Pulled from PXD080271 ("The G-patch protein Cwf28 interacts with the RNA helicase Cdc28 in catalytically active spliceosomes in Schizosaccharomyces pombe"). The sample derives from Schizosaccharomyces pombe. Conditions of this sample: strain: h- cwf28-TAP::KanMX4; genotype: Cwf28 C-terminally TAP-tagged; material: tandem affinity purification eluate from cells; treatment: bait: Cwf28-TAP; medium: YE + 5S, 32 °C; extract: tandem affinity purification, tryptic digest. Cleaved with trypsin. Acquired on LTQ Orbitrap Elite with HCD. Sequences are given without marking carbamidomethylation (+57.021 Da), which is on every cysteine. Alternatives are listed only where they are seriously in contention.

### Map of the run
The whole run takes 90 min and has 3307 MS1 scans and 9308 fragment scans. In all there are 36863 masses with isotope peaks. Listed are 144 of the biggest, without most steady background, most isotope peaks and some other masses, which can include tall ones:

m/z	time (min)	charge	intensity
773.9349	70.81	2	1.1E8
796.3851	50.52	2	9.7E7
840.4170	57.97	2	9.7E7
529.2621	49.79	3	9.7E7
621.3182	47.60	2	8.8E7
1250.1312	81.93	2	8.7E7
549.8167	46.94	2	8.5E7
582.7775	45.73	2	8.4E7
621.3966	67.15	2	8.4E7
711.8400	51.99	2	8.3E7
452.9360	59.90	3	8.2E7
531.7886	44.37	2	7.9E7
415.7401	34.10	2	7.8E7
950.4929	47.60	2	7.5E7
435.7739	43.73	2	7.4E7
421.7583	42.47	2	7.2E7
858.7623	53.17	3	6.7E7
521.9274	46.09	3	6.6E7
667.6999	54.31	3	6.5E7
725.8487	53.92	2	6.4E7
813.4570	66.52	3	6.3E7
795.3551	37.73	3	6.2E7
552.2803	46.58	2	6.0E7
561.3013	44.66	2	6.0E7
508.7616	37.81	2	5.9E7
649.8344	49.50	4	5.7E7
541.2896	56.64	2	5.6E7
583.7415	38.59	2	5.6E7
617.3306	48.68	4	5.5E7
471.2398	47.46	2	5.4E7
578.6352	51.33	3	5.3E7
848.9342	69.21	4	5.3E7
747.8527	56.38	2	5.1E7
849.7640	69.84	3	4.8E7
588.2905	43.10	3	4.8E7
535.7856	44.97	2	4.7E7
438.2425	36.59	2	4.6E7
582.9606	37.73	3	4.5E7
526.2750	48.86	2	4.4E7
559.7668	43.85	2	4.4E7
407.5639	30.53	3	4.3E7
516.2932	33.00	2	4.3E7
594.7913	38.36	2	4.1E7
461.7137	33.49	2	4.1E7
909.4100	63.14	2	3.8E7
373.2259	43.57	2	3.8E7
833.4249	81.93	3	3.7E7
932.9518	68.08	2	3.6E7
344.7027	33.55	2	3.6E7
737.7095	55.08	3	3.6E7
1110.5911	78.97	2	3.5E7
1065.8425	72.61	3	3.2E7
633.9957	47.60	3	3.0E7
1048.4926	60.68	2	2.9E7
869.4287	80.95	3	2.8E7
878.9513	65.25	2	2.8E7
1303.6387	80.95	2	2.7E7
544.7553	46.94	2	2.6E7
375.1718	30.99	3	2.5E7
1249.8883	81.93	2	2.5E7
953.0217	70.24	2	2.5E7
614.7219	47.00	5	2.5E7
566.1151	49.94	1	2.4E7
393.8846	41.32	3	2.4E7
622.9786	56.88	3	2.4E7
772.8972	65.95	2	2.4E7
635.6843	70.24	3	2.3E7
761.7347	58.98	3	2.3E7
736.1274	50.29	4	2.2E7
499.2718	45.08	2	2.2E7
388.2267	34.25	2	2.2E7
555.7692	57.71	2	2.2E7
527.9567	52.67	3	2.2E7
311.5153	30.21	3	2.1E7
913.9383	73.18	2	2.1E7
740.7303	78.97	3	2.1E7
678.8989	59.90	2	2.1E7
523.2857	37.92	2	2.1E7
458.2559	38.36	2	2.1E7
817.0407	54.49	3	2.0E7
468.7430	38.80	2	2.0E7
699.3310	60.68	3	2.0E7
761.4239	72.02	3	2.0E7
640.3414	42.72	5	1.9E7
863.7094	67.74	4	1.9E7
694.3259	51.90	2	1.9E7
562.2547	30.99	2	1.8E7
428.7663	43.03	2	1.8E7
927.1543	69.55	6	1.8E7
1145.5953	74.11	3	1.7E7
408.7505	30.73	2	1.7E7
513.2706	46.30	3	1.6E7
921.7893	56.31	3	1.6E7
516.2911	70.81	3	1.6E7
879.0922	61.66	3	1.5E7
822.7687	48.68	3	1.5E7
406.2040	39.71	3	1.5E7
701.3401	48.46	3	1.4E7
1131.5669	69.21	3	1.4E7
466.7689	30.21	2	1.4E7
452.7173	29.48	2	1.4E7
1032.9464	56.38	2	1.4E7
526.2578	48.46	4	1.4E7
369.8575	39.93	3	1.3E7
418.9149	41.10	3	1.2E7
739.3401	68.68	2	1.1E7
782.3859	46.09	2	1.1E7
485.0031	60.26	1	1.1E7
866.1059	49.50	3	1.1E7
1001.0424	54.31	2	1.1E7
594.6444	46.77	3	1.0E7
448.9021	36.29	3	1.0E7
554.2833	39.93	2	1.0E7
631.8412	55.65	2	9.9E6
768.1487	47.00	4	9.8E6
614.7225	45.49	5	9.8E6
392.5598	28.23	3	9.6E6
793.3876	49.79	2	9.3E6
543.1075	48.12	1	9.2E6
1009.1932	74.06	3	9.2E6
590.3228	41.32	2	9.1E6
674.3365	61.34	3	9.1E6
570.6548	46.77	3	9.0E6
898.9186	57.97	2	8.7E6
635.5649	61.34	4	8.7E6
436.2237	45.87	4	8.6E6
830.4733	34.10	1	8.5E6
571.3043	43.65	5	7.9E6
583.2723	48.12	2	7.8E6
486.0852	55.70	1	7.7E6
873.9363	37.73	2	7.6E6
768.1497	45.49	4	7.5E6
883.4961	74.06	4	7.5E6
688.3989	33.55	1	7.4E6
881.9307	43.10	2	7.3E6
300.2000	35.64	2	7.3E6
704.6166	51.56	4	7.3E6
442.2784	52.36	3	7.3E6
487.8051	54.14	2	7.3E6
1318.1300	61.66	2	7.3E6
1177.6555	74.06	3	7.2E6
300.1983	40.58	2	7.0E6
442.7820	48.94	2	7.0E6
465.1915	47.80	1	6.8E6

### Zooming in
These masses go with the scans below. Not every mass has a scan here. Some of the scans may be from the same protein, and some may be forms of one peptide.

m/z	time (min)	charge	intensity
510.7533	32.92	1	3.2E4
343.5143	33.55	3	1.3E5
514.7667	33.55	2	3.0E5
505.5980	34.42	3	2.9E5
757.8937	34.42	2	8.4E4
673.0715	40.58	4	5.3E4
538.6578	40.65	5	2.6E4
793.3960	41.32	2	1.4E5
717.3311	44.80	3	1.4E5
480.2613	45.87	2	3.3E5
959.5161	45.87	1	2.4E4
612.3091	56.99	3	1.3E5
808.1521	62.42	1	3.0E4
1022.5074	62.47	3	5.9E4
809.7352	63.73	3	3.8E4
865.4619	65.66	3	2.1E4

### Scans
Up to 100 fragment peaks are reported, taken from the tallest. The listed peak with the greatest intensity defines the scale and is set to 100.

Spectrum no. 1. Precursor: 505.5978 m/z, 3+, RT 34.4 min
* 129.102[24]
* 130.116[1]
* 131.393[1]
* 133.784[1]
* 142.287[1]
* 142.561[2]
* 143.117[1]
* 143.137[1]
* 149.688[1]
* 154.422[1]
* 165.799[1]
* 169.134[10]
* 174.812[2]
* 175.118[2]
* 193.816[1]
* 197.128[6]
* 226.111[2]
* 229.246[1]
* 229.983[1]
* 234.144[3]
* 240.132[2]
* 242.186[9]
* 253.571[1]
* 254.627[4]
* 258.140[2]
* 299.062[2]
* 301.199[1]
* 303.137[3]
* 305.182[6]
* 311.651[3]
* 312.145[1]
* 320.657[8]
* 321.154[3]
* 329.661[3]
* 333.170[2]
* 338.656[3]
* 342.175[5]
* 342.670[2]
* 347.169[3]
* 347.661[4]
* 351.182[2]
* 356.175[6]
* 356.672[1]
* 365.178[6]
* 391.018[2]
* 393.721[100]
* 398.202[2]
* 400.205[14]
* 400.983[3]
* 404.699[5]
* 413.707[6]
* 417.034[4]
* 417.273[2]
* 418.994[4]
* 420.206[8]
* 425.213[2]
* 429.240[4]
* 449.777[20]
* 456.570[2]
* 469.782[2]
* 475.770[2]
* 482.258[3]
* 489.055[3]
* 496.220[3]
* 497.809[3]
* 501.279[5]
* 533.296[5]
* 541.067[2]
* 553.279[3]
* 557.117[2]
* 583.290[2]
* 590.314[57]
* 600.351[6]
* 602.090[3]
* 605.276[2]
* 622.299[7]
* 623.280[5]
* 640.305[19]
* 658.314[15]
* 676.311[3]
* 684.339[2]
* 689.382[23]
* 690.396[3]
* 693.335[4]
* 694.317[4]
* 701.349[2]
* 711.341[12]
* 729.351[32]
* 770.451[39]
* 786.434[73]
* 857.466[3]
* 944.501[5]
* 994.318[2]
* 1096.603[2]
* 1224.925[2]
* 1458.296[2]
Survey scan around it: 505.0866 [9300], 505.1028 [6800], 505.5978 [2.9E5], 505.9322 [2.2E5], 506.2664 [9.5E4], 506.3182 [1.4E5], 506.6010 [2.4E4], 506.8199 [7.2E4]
Identified fragments:
129.10,y1-H2O+
169.13,int(PV-CO)
197.13,int(PV)
234.14,y2+
240.13,b2-H2O+
305.18,y3+
320.66,b7-H2O++
329.66,b7++
356.18,b8-H2O++
365.18,b8++
393.72,y8++
404.70,b9-H2O++
413.71,b9++
420.21,y4+
425.21,b4-H2O+
429.24,y9++
482.26,int(PVGID)
533.30,y5+
590.31,y6+
640.31,b7-H2O+
658.31,b7+
689.38,y7+
711.34,b8-H2O+
729.35,b8+
786.43,y8+
857.47,y9+
944.50,y10+
Candidate sequences:
1. EKANGASAPVGIDASK, 0.99

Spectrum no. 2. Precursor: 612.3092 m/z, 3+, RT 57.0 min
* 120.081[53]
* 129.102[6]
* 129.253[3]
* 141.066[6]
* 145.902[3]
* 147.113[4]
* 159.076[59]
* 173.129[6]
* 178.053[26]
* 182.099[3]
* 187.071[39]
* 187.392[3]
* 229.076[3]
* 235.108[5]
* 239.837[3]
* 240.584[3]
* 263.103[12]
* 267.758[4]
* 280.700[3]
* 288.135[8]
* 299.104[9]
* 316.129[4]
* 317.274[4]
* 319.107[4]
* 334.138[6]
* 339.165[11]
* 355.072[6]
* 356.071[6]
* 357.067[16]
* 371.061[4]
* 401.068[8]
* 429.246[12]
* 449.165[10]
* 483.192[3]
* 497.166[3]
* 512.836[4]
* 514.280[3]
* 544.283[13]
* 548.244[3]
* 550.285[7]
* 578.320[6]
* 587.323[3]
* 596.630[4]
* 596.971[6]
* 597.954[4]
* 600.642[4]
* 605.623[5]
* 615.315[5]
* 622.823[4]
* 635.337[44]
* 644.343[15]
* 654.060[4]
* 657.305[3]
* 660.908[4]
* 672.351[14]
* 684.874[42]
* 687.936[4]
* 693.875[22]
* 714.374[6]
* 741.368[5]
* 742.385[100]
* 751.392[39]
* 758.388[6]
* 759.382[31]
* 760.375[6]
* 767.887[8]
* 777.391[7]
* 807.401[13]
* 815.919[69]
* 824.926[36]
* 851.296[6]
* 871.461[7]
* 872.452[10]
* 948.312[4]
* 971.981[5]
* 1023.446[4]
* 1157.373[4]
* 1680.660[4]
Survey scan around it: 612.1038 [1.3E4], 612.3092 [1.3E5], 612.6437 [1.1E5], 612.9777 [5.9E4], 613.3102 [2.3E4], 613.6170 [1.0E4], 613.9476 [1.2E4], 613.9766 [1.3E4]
Identified fragments: none made
Candidate sequences: unassigned

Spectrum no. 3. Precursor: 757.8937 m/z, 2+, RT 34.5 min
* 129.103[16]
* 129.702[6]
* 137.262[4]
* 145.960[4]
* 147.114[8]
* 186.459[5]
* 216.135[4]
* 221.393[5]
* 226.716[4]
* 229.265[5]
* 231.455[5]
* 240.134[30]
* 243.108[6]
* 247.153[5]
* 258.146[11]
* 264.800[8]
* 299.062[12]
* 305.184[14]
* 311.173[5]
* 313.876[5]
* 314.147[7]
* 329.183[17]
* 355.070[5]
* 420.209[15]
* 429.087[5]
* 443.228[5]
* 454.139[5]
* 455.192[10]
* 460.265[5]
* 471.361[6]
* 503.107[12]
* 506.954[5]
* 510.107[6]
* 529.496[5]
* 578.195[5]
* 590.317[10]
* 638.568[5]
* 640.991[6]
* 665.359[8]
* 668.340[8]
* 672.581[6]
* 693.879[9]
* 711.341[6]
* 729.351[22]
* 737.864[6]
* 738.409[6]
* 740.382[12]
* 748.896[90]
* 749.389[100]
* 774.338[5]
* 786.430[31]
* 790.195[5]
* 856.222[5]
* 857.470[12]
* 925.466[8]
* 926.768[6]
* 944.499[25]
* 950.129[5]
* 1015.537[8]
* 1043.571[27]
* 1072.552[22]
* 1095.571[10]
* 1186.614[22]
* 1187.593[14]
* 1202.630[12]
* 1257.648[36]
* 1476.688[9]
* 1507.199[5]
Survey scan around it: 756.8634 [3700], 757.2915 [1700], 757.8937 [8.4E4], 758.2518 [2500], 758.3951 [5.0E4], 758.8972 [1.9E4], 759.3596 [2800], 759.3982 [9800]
The same neutral mass as scan 1, at another charge and at about the same time. Recurring here: that scan's b8+, y3+, y4+, y6+, y8+, y9+ and y10+.
Identified fragments:
129.10,y1-H2O+
147.11,y1+
216.14,y2-H2O+
240.13,b2-H2O+
243.11,int(ANG)
258.15,b2+
305.18,y3+
311.17,b3-H2O+
314.15,int(ANGA)
329.18,b3+
420.21,y4+
443.23,b4+
590.32,y6+
711.34,b8-H2O+
729.35,b8+
748.90,parent-H2O++
749.39,parent-NH3++
786.43,y8+
857.47,y9+
925.47,b10+
944.50,y10+
1015.54,y11+
1072.55,y12+
1095.57,b12+
1186.61,y13+
1257.65,y14+
Candidate sequences:
1. EKANGASAPVGIDASK, 0.99

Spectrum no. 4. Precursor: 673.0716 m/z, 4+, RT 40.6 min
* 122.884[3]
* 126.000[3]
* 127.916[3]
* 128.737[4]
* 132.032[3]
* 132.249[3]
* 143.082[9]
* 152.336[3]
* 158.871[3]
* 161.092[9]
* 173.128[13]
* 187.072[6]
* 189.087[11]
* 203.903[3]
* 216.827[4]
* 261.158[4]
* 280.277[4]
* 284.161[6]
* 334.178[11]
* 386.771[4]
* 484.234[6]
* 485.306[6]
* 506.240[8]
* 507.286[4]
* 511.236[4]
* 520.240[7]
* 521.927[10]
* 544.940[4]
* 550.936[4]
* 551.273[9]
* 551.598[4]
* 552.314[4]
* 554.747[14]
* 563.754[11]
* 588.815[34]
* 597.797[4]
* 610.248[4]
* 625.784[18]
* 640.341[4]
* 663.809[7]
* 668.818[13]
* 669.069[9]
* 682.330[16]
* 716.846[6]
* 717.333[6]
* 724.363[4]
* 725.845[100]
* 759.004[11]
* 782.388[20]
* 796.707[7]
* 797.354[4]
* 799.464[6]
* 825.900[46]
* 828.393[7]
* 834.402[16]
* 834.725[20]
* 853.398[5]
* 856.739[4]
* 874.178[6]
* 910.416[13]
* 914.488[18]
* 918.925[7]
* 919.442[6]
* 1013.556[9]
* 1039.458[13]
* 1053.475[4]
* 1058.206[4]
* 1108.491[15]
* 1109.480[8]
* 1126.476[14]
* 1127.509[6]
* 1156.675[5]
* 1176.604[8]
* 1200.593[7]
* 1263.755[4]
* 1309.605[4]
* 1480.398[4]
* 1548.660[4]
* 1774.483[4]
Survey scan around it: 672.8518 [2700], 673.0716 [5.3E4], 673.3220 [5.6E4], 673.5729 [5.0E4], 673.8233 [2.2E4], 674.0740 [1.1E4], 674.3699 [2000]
Identified fragments:
161.09,a2+
187.07,int(EG)
189.09,b2+
261.16,y2+
284.16,b3-H2O+
484.23,y12+++
511.24,b10-H2O++
520.24,b10++
521.93,y13+++
550.94,y14+++
552.31,b5+
554.75,b11-H2O++
563.75,b11++
625.78,y10++
640.34,y5+
663.81,b13++
668.82,parent-NH3++++
669.07,parent-NH3++++ iso1
682.33,y11++
716.85,y12-H2O++
717.33,y12-NH3++
724.36,b7+
725.85,y12++
759.00,y20+++
782.39,y13++
796.71,y21+++
825.90,y14++
834.40,y22+++
853.40,b8+
910.42,b9+
918.93,y16++
1039.46,b10+
1108.49,b11-H2O+
Candidate sequences:
1. STLIHGDEGESISLCHGQQEIHNK, 0.99

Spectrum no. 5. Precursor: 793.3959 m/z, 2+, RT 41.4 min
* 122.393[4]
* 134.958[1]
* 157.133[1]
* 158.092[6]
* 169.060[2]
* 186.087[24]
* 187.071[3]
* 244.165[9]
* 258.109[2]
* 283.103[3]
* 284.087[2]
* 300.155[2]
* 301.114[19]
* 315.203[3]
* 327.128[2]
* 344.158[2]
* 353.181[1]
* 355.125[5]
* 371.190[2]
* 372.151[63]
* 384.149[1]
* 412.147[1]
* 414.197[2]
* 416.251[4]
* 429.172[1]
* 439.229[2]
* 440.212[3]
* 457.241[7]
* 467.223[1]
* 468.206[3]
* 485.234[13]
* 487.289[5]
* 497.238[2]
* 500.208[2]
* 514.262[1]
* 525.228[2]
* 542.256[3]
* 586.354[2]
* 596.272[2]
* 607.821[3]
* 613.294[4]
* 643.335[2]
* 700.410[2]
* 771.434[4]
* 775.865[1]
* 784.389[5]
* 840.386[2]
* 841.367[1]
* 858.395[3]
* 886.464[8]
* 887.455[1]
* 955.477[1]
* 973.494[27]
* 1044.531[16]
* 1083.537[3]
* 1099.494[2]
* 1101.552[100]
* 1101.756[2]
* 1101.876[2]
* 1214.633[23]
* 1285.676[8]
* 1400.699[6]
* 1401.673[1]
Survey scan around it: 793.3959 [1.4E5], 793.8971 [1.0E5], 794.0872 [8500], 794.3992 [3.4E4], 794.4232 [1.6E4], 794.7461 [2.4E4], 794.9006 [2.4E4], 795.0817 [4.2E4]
Identified fragments:
158.09,a2+
169.06,b2-NH3+
186.09,b2+
187.07,int(AD)
244.17,y2+
258.11,int(ADA)
283.10,b3-H2O+
284.09,b3-NH3+
300.16,int(DAI)
301.11,b3+
315.20,y3+
344.16,a4+
355.13,b4-NH3+
371.19,int(ADAI)
372.15,b4+
416.25,y4+
457.24,a5+
467.22,b5-H2O+
468.21,b5-NH3+
485.23,b5+
487.29,y5+
514.26,a6+
525.23,b6-NH3+
542.26,b6+
586.35,y6+
596.27,b7-NH3+
607.82,y13++
613.29,b7+
643.34,y14++
771.43,y8+
784.39,parent-H2O++
886.46,y9+
955.48,y10-H2O+
973.49,y10+
1044.53,y11+
1083.54,y12-H2O+
1099.49,b12+
1101.55,y12+
1214.63,y13+
1285.68,y14+
1400.70,y15+
Candidate sequences:
1. NADAIGASDANVATAPK, 0.99

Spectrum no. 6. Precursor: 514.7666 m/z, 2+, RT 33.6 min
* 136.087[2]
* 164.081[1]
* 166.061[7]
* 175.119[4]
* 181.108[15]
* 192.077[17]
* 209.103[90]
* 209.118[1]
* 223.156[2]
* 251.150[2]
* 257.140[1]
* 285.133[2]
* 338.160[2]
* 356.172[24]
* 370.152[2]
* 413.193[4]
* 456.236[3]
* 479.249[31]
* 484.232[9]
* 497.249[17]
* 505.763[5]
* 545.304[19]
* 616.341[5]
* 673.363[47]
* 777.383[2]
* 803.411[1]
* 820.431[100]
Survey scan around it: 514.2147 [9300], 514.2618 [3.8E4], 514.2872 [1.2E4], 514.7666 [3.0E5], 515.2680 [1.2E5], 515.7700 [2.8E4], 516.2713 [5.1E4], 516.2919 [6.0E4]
Identified fragments:
175.12,y1+
181.11,a2+
209.10,b2+
257.14,int(HF-CO)
285.13,int(HF)
338.16,b3-H2O+
356.17,b3+
413.19,b4+
456.24,a5+
479.25,y9++
484.23,b5+
505.76,parent-H2O++
545.30,y5+
616.34,y6+
673.36,y7+
803.41,y8-NH3+
820.43,y8+
Candidate sequences:
1. AHFGAPSSVR, 0.99

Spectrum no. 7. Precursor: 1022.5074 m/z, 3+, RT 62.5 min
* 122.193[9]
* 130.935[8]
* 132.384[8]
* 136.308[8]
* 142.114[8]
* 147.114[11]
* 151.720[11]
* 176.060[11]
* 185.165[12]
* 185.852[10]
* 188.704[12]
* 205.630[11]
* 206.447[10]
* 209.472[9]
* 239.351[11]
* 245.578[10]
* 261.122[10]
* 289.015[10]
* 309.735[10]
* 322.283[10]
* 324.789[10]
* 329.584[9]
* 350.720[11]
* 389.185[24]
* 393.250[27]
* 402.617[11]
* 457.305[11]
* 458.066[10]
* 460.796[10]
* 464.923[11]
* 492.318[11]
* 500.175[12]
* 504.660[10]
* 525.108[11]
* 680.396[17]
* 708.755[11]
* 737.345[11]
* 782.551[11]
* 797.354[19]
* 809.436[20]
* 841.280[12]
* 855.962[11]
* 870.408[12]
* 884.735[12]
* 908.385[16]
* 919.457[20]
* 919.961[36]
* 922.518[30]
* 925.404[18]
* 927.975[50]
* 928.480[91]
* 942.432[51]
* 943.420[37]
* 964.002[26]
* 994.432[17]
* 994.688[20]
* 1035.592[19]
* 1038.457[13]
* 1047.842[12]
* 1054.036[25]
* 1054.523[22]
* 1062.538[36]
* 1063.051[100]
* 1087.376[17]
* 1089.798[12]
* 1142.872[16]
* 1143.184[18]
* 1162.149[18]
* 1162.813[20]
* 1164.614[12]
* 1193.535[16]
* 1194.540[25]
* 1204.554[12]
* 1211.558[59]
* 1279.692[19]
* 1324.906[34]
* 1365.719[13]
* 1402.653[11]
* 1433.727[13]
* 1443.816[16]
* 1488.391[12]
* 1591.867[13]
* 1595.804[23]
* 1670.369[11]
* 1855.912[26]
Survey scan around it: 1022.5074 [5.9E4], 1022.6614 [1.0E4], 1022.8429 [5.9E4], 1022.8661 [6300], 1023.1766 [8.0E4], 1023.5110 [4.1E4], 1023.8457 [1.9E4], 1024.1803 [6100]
Identified fragments:
147.11,y1+
393.25,y3+
492.32,y4+
680.40,y6+
797.35,b8-NH3+
809.44,y7+
919.46,y16-NH3++
919.96,y16-NH3++ iso1
922.52,y8+
925.40,b9-NH3+
927.98,y16++
928.48,y16++ iso1
942.43,b9+
1035.59,y9+
1054.04,y19-NH3++
1062.54,y19++
1193.54,b12-H2O+
1194.54,b12-NH3+
1211.56,b12+
1365.72,y12+
Candidate sequences:
1. GVNADQTQQPTAPYTQSNELLETSVFVK, 0.90

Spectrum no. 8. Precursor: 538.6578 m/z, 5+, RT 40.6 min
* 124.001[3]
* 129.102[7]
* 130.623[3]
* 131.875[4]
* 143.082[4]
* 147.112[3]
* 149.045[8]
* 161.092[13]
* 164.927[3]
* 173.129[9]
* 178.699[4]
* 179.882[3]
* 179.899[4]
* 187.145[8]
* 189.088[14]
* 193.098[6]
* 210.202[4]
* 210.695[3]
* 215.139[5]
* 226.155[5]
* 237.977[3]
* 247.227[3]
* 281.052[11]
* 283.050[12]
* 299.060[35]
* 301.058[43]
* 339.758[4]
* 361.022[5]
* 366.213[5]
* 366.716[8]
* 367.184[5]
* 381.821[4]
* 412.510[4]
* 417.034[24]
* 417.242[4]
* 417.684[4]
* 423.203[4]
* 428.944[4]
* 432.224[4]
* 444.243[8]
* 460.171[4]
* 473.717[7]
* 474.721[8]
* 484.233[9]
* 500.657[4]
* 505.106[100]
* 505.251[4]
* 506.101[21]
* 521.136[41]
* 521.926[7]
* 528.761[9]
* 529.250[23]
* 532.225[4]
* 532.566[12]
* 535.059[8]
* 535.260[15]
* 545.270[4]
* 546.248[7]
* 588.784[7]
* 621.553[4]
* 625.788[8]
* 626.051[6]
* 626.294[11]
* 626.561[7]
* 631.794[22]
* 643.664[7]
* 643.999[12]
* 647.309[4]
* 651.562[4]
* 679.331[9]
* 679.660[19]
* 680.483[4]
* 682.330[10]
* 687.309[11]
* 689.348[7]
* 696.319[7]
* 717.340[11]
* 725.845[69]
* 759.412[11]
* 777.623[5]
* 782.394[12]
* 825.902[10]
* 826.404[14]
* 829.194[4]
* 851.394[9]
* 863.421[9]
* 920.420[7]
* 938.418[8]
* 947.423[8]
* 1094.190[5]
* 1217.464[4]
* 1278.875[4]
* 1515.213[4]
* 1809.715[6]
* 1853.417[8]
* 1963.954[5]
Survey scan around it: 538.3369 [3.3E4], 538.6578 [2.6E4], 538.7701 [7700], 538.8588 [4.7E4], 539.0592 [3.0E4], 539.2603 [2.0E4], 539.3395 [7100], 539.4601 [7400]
Same neutral mass as scan 4, in a different charge state and at about the same time. Shared peaks include scan 4's b2+, y10++, y11++, y12++, y12+++, y13++, y13+++ and y14++.
Identified fragments:
129.10,y1-H2O+
147.11,y1+
161.09,a2+
189.09,b2+
484.23,y12+++
521.93,y13+++
535.06,parent-H2O^5
535.26,parent-H2O^5 iso1
625.79,y10++
626.29,y10++ iso1
682.33,y11++
717.34,y12-NH3++
725.85,y12++
782.39,y13++
825.90,y14++
826.40,y14++ iso1
Candidate sequences:
1. STLIHGDEGESISLCHGQQEIHNK, 0.90

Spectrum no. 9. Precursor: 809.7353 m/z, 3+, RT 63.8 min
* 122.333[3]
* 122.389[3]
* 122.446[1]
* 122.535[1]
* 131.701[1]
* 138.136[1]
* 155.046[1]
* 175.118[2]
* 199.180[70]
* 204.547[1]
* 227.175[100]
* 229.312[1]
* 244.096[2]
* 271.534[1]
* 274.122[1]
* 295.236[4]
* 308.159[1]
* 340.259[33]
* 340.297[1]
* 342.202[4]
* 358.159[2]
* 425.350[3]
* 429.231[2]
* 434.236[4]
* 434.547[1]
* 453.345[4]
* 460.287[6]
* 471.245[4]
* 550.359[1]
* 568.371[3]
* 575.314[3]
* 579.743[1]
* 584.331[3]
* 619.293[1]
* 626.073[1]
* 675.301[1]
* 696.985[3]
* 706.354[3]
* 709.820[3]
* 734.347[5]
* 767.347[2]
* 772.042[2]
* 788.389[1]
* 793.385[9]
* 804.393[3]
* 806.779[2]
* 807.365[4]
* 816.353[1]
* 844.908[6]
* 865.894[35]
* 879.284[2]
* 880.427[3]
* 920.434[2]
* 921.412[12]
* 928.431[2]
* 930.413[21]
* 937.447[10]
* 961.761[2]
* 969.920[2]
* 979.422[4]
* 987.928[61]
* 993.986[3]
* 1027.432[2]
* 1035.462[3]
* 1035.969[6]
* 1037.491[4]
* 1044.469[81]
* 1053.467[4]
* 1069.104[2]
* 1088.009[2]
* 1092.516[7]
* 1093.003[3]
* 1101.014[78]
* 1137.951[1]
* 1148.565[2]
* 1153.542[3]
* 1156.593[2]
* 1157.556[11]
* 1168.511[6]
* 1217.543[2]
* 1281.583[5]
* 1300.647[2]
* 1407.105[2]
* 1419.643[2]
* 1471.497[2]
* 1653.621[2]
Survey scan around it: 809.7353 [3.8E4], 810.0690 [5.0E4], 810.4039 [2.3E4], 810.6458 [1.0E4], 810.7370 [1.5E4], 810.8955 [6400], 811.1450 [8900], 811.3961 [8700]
Identified fragments:
175.12,y1+
199.18,a2+
227.18,b2+
340.26,b3+
342.20,int(ILD)
358.16,int(LDE)
425.35,a4+
453.35,b4+
460.29,y4+
471.25,int(ILDE)
550.36,b5-H2O+
568.37,b5+
575.31,y5+
706.35,y6+
709.82,y12++
734.35,y19+++
772.04,y20+++
793.39,y7+
865.89,y15++
921.41,y16-H2O++
930.41,y16++
979.42,y17-NH3++
987.93,y17++
1035.46,y9-H2O+
1044.47,y18++
1053.47,y9+
1101.01,y19++
1157.56,y20++
1281.58,y11+
Candidate sequences:
1. ILILDEPTNHLDMESMDALTR, 0.99

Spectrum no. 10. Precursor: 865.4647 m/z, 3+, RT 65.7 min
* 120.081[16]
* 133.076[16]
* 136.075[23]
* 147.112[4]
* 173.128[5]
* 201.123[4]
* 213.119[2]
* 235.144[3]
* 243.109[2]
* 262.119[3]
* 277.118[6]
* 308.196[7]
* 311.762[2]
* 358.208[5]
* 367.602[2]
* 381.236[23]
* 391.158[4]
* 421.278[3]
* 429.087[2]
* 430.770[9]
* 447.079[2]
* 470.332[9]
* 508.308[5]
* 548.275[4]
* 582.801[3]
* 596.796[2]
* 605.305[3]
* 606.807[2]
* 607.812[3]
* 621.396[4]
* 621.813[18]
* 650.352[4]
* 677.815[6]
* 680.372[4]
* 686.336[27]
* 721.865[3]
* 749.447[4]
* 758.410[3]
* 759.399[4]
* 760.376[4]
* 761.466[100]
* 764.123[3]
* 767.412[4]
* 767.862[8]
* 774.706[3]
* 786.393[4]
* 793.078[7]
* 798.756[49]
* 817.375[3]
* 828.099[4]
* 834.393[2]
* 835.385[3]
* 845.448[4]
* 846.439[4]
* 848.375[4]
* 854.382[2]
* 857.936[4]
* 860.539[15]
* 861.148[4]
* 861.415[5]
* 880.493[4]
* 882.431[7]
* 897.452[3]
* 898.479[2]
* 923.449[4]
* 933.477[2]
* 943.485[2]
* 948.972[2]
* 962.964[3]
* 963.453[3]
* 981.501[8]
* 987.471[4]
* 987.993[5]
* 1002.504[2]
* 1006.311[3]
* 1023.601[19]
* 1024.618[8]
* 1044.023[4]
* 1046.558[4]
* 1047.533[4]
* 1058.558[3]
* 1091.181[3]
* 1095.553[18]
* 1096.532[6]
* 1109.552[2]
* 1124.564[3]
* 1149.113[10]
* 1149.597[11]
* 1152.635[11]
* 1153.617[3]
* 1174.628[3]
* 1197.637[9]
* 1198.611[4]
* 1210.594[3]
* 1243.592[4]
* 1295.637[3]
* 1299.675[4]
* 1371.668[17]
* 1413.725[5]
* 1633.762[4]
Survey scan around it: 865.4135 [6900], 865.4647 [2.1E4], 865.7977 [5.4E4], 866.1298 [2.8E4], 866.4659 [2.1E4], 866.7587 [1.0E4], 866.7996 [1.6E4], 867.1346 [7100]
Identified fragments:
120.08,Imm-F
136.08,Imm-Y
147.11,y1+
173.13,a2+
201.12,b2+
262.12,int(NF)
277.12,int(FE)
308.20,int(PPI)
381.24,y7++
391.16,int(NFE)
421.28,int(PPIL)
430.77,y8++
470.33,y4+
508.31,b5+
621.40,b6+
650.35,y11++
749.45,b7+
761.47,y7+
798.76,y21+++
857.94,y15++
860.54,y8+
880.49,b8+
923.45,y16++
1023.60,y9+
1044.02,y18++
1149.11,y20++
1152.64,y10+
1197.64,y21++
1413.73,y12+
Candidate sequences:
1. ISPPILQMSDVNFEYVPGHPILK, 0.99

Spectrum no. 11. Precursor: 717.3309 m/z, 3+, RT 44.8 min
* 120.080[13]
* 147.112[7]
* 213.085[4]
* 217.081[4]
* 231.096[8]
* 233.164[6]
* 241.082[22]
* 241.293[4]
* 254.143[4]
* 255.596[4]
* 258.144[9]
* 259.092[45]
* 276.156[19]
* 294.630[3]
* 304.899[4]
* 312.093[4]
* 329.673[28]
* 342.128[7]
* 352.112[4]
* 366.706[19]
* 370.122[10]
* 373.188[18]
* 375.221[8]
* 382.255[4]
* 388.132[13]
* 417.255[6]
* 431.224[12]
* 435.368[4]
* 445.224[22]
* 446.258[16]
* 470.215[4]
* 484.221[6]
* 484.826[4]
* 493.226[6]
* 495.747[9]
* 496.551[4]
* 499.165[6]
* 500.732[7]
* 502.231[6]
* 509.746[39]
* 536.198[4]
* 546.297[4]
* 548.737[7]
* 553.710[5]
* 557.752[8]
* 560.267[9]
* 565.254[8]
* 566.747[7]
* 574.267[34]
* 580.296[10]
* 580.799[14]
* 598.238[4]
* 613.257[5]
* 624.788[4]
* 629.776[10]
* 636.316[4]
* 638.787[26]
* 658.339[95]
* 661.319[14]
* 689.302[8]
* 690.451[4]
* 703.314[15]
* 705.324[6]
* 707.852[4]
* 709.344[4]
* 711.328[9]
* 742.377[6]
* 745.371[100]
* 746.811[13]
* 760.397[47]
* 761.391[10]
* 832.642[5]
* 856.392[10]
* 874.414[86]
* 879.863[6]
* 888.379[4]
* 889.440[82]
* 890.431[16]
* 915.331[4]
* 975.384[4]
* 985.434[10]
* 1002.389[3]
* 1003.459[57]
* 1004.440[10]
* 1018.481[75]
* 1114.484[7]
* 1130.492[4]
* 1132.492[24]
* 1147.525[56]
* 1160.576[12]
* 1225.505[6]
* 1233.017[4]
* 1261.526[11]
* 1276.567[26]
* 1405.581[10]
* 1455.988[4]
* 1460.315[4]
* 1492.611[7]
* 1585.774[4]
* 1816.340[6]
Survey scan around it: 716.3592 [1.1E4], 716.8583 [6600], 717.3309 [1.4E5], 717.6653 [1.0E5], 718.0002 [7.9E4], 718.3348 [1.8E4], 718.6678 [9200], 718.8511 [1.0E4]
Identified fragments:
120.08,Imm-F
147.11,y1+
213.09,int(PD)
217.08,int(ES)
231.10,int(EE-CO)
233.16,a2+
241.08,int(EE-H2O)
258.14,y2-H2O+
259.09,int(EE)
276.16,y2+
329.67,y6++
370.12,int(EEE-H2O)
373.19,y7++
375.22,y3+
388.13,int(EEE)
417.26,b3+
445.22,b7++
446.26,y4+
493.23,y9-H2O++
500.73,b8-H2O++
502.23,y9++
509.75,b8++
546.30,b4+
557.75,y10-H2O++
565.25,b9-H2O++
566.75,y10++
574.27,b9++
629.78,b10-H2O++
638.79,b10++
658.34,y6+
661.32,b5+
703.31,b11++
711.33,parent-H2O+++
742.38,b6-H2O+
745.37,y7+
746.81,b12++
760.40,b6+
856.39,y8-H2O+
874.41,y8+
879.86,b15-NH3++
888.38,b15++
889.44,b7+
985.43,y9-H2O+
1003.46,y9+
1018.48,b8+
1114.48,y10-H2O+
1130.49,b9-NH3+
1132.49,y10+
1147.53,b9+
1261.53,y11+
1276.57,b10+
Candidate sequences:
1. FLREDVEEEEESPDAVEK, 0.99

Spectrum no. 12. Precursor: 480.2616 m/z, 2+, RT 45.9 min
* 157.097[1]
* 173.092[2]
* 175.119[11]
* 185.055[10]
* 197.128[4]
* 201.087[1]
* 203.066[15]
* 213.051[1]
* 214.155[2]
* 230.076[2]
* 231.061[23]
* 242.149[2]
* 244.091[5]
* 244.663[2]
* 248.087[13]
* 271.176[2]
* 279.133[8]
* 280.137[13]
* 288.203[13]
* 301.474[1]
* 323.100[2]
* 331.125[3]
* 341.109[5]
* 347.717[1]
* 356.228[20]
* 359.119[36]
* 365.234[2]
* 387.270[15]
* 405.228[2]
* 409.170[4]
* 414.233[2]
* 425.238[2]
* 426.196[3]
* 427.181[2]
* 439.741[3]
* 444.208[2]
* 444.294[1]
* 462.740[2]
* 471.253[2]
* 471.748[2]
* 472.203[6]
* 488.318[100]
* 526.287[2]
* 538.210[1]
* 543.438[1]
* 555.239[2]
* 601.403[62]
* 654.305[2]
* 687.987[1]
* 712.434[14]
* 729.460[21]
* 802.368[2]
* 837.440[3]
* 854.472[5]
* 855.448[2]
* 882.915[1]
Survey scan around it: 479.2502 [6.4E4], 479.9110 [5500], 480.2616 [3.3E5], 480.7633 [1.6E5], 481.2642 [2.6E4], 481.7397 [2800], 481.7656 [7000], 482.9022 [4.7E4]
Identified fragments:
175.12,y1+
203.07,a2+
213.05,b2-H2O+
214.16,int(QI-CO)
231.06,b2+
242.15,int(QI)
244.09,int(DQ)
244.66,y4++
271.18,y2-NH3+
288.20,y2+
331.13,a3+
341.11,b3-H2O+
356.23,y6-H2O++
359.12,b3+
365.23,y6++
387.27,y3+
414.23,y7-NH3++
444.21,a4+
471.25,parent-H2O++
471.75,parent-NH3++
472.20,b4+
488.32,y4+
555.24,b5-H2O+
601.40,y5+
654.31,b6-H2O+
712.43,y6-NH3+
729.46,y6+
Candidate sequences:
1. DDQITVIR, 0.99

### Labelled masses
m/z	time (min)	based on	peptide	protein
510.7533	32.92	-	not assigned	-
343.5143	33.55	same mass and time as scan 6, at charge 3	AHFGAPSSVR	rpl26
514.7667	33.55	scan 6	AHFGAPSSVR	rpl26
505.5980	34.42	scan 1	EKANGASAPVGIDASK	rpl26
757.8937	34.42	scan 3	EKANGASAPVGIDASK	rpl26
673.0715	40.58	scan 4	STLIHGDEGESISLCHGQQEIHNK	nxt3
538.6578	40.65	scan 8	STLIHGDEGESISLCHGQQEIHNK	nxt3
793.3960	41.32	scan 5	NADAIGASDANVATAPK	nxt3
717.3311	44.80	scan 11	FLREDVEEEEESPDAVEK	nxt3
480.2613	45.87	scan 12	DDQITVIR	rpl26
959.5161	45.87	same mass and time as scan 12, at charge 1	DDQITVIR	rpl26
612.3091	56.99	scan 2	not assigned	-
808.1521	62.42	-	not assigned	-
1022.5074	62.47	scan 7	GVNADQTQQPTAPYTQSNELLETSVFVK	nxt3
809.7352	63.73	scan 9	ILILDEPTNHLDMESMDALTR	SPBC29A3.09c
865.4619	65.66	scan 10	ISPPILQMSDVNFEYVPGHPILK	SPBC29A3.09c

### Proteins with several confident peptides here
- Scans 1, 3, 6 and 12: 3 peptides of Large ribosomal subunit protein uL24 (rpl26, P78946). These scans cover residues 17-26, 52-59 and 87-102 of its 126 residues.
- Scans 4, 5, 7, 8 and 11: 4 peptides of Putative G3BP-like protein (nxt3, O94260). These scans cover residues 45-68, 134-151, 245-261 and 293-320 of its 434 residues.
- Scans 9 and 10: 2 peptides of Uncharacterized ABC transporter ATP-binding protein C29A3.09c (SPBC29A3.09c, O59672). These scans cover residues 513-535 and 657-677 of its 736 residues.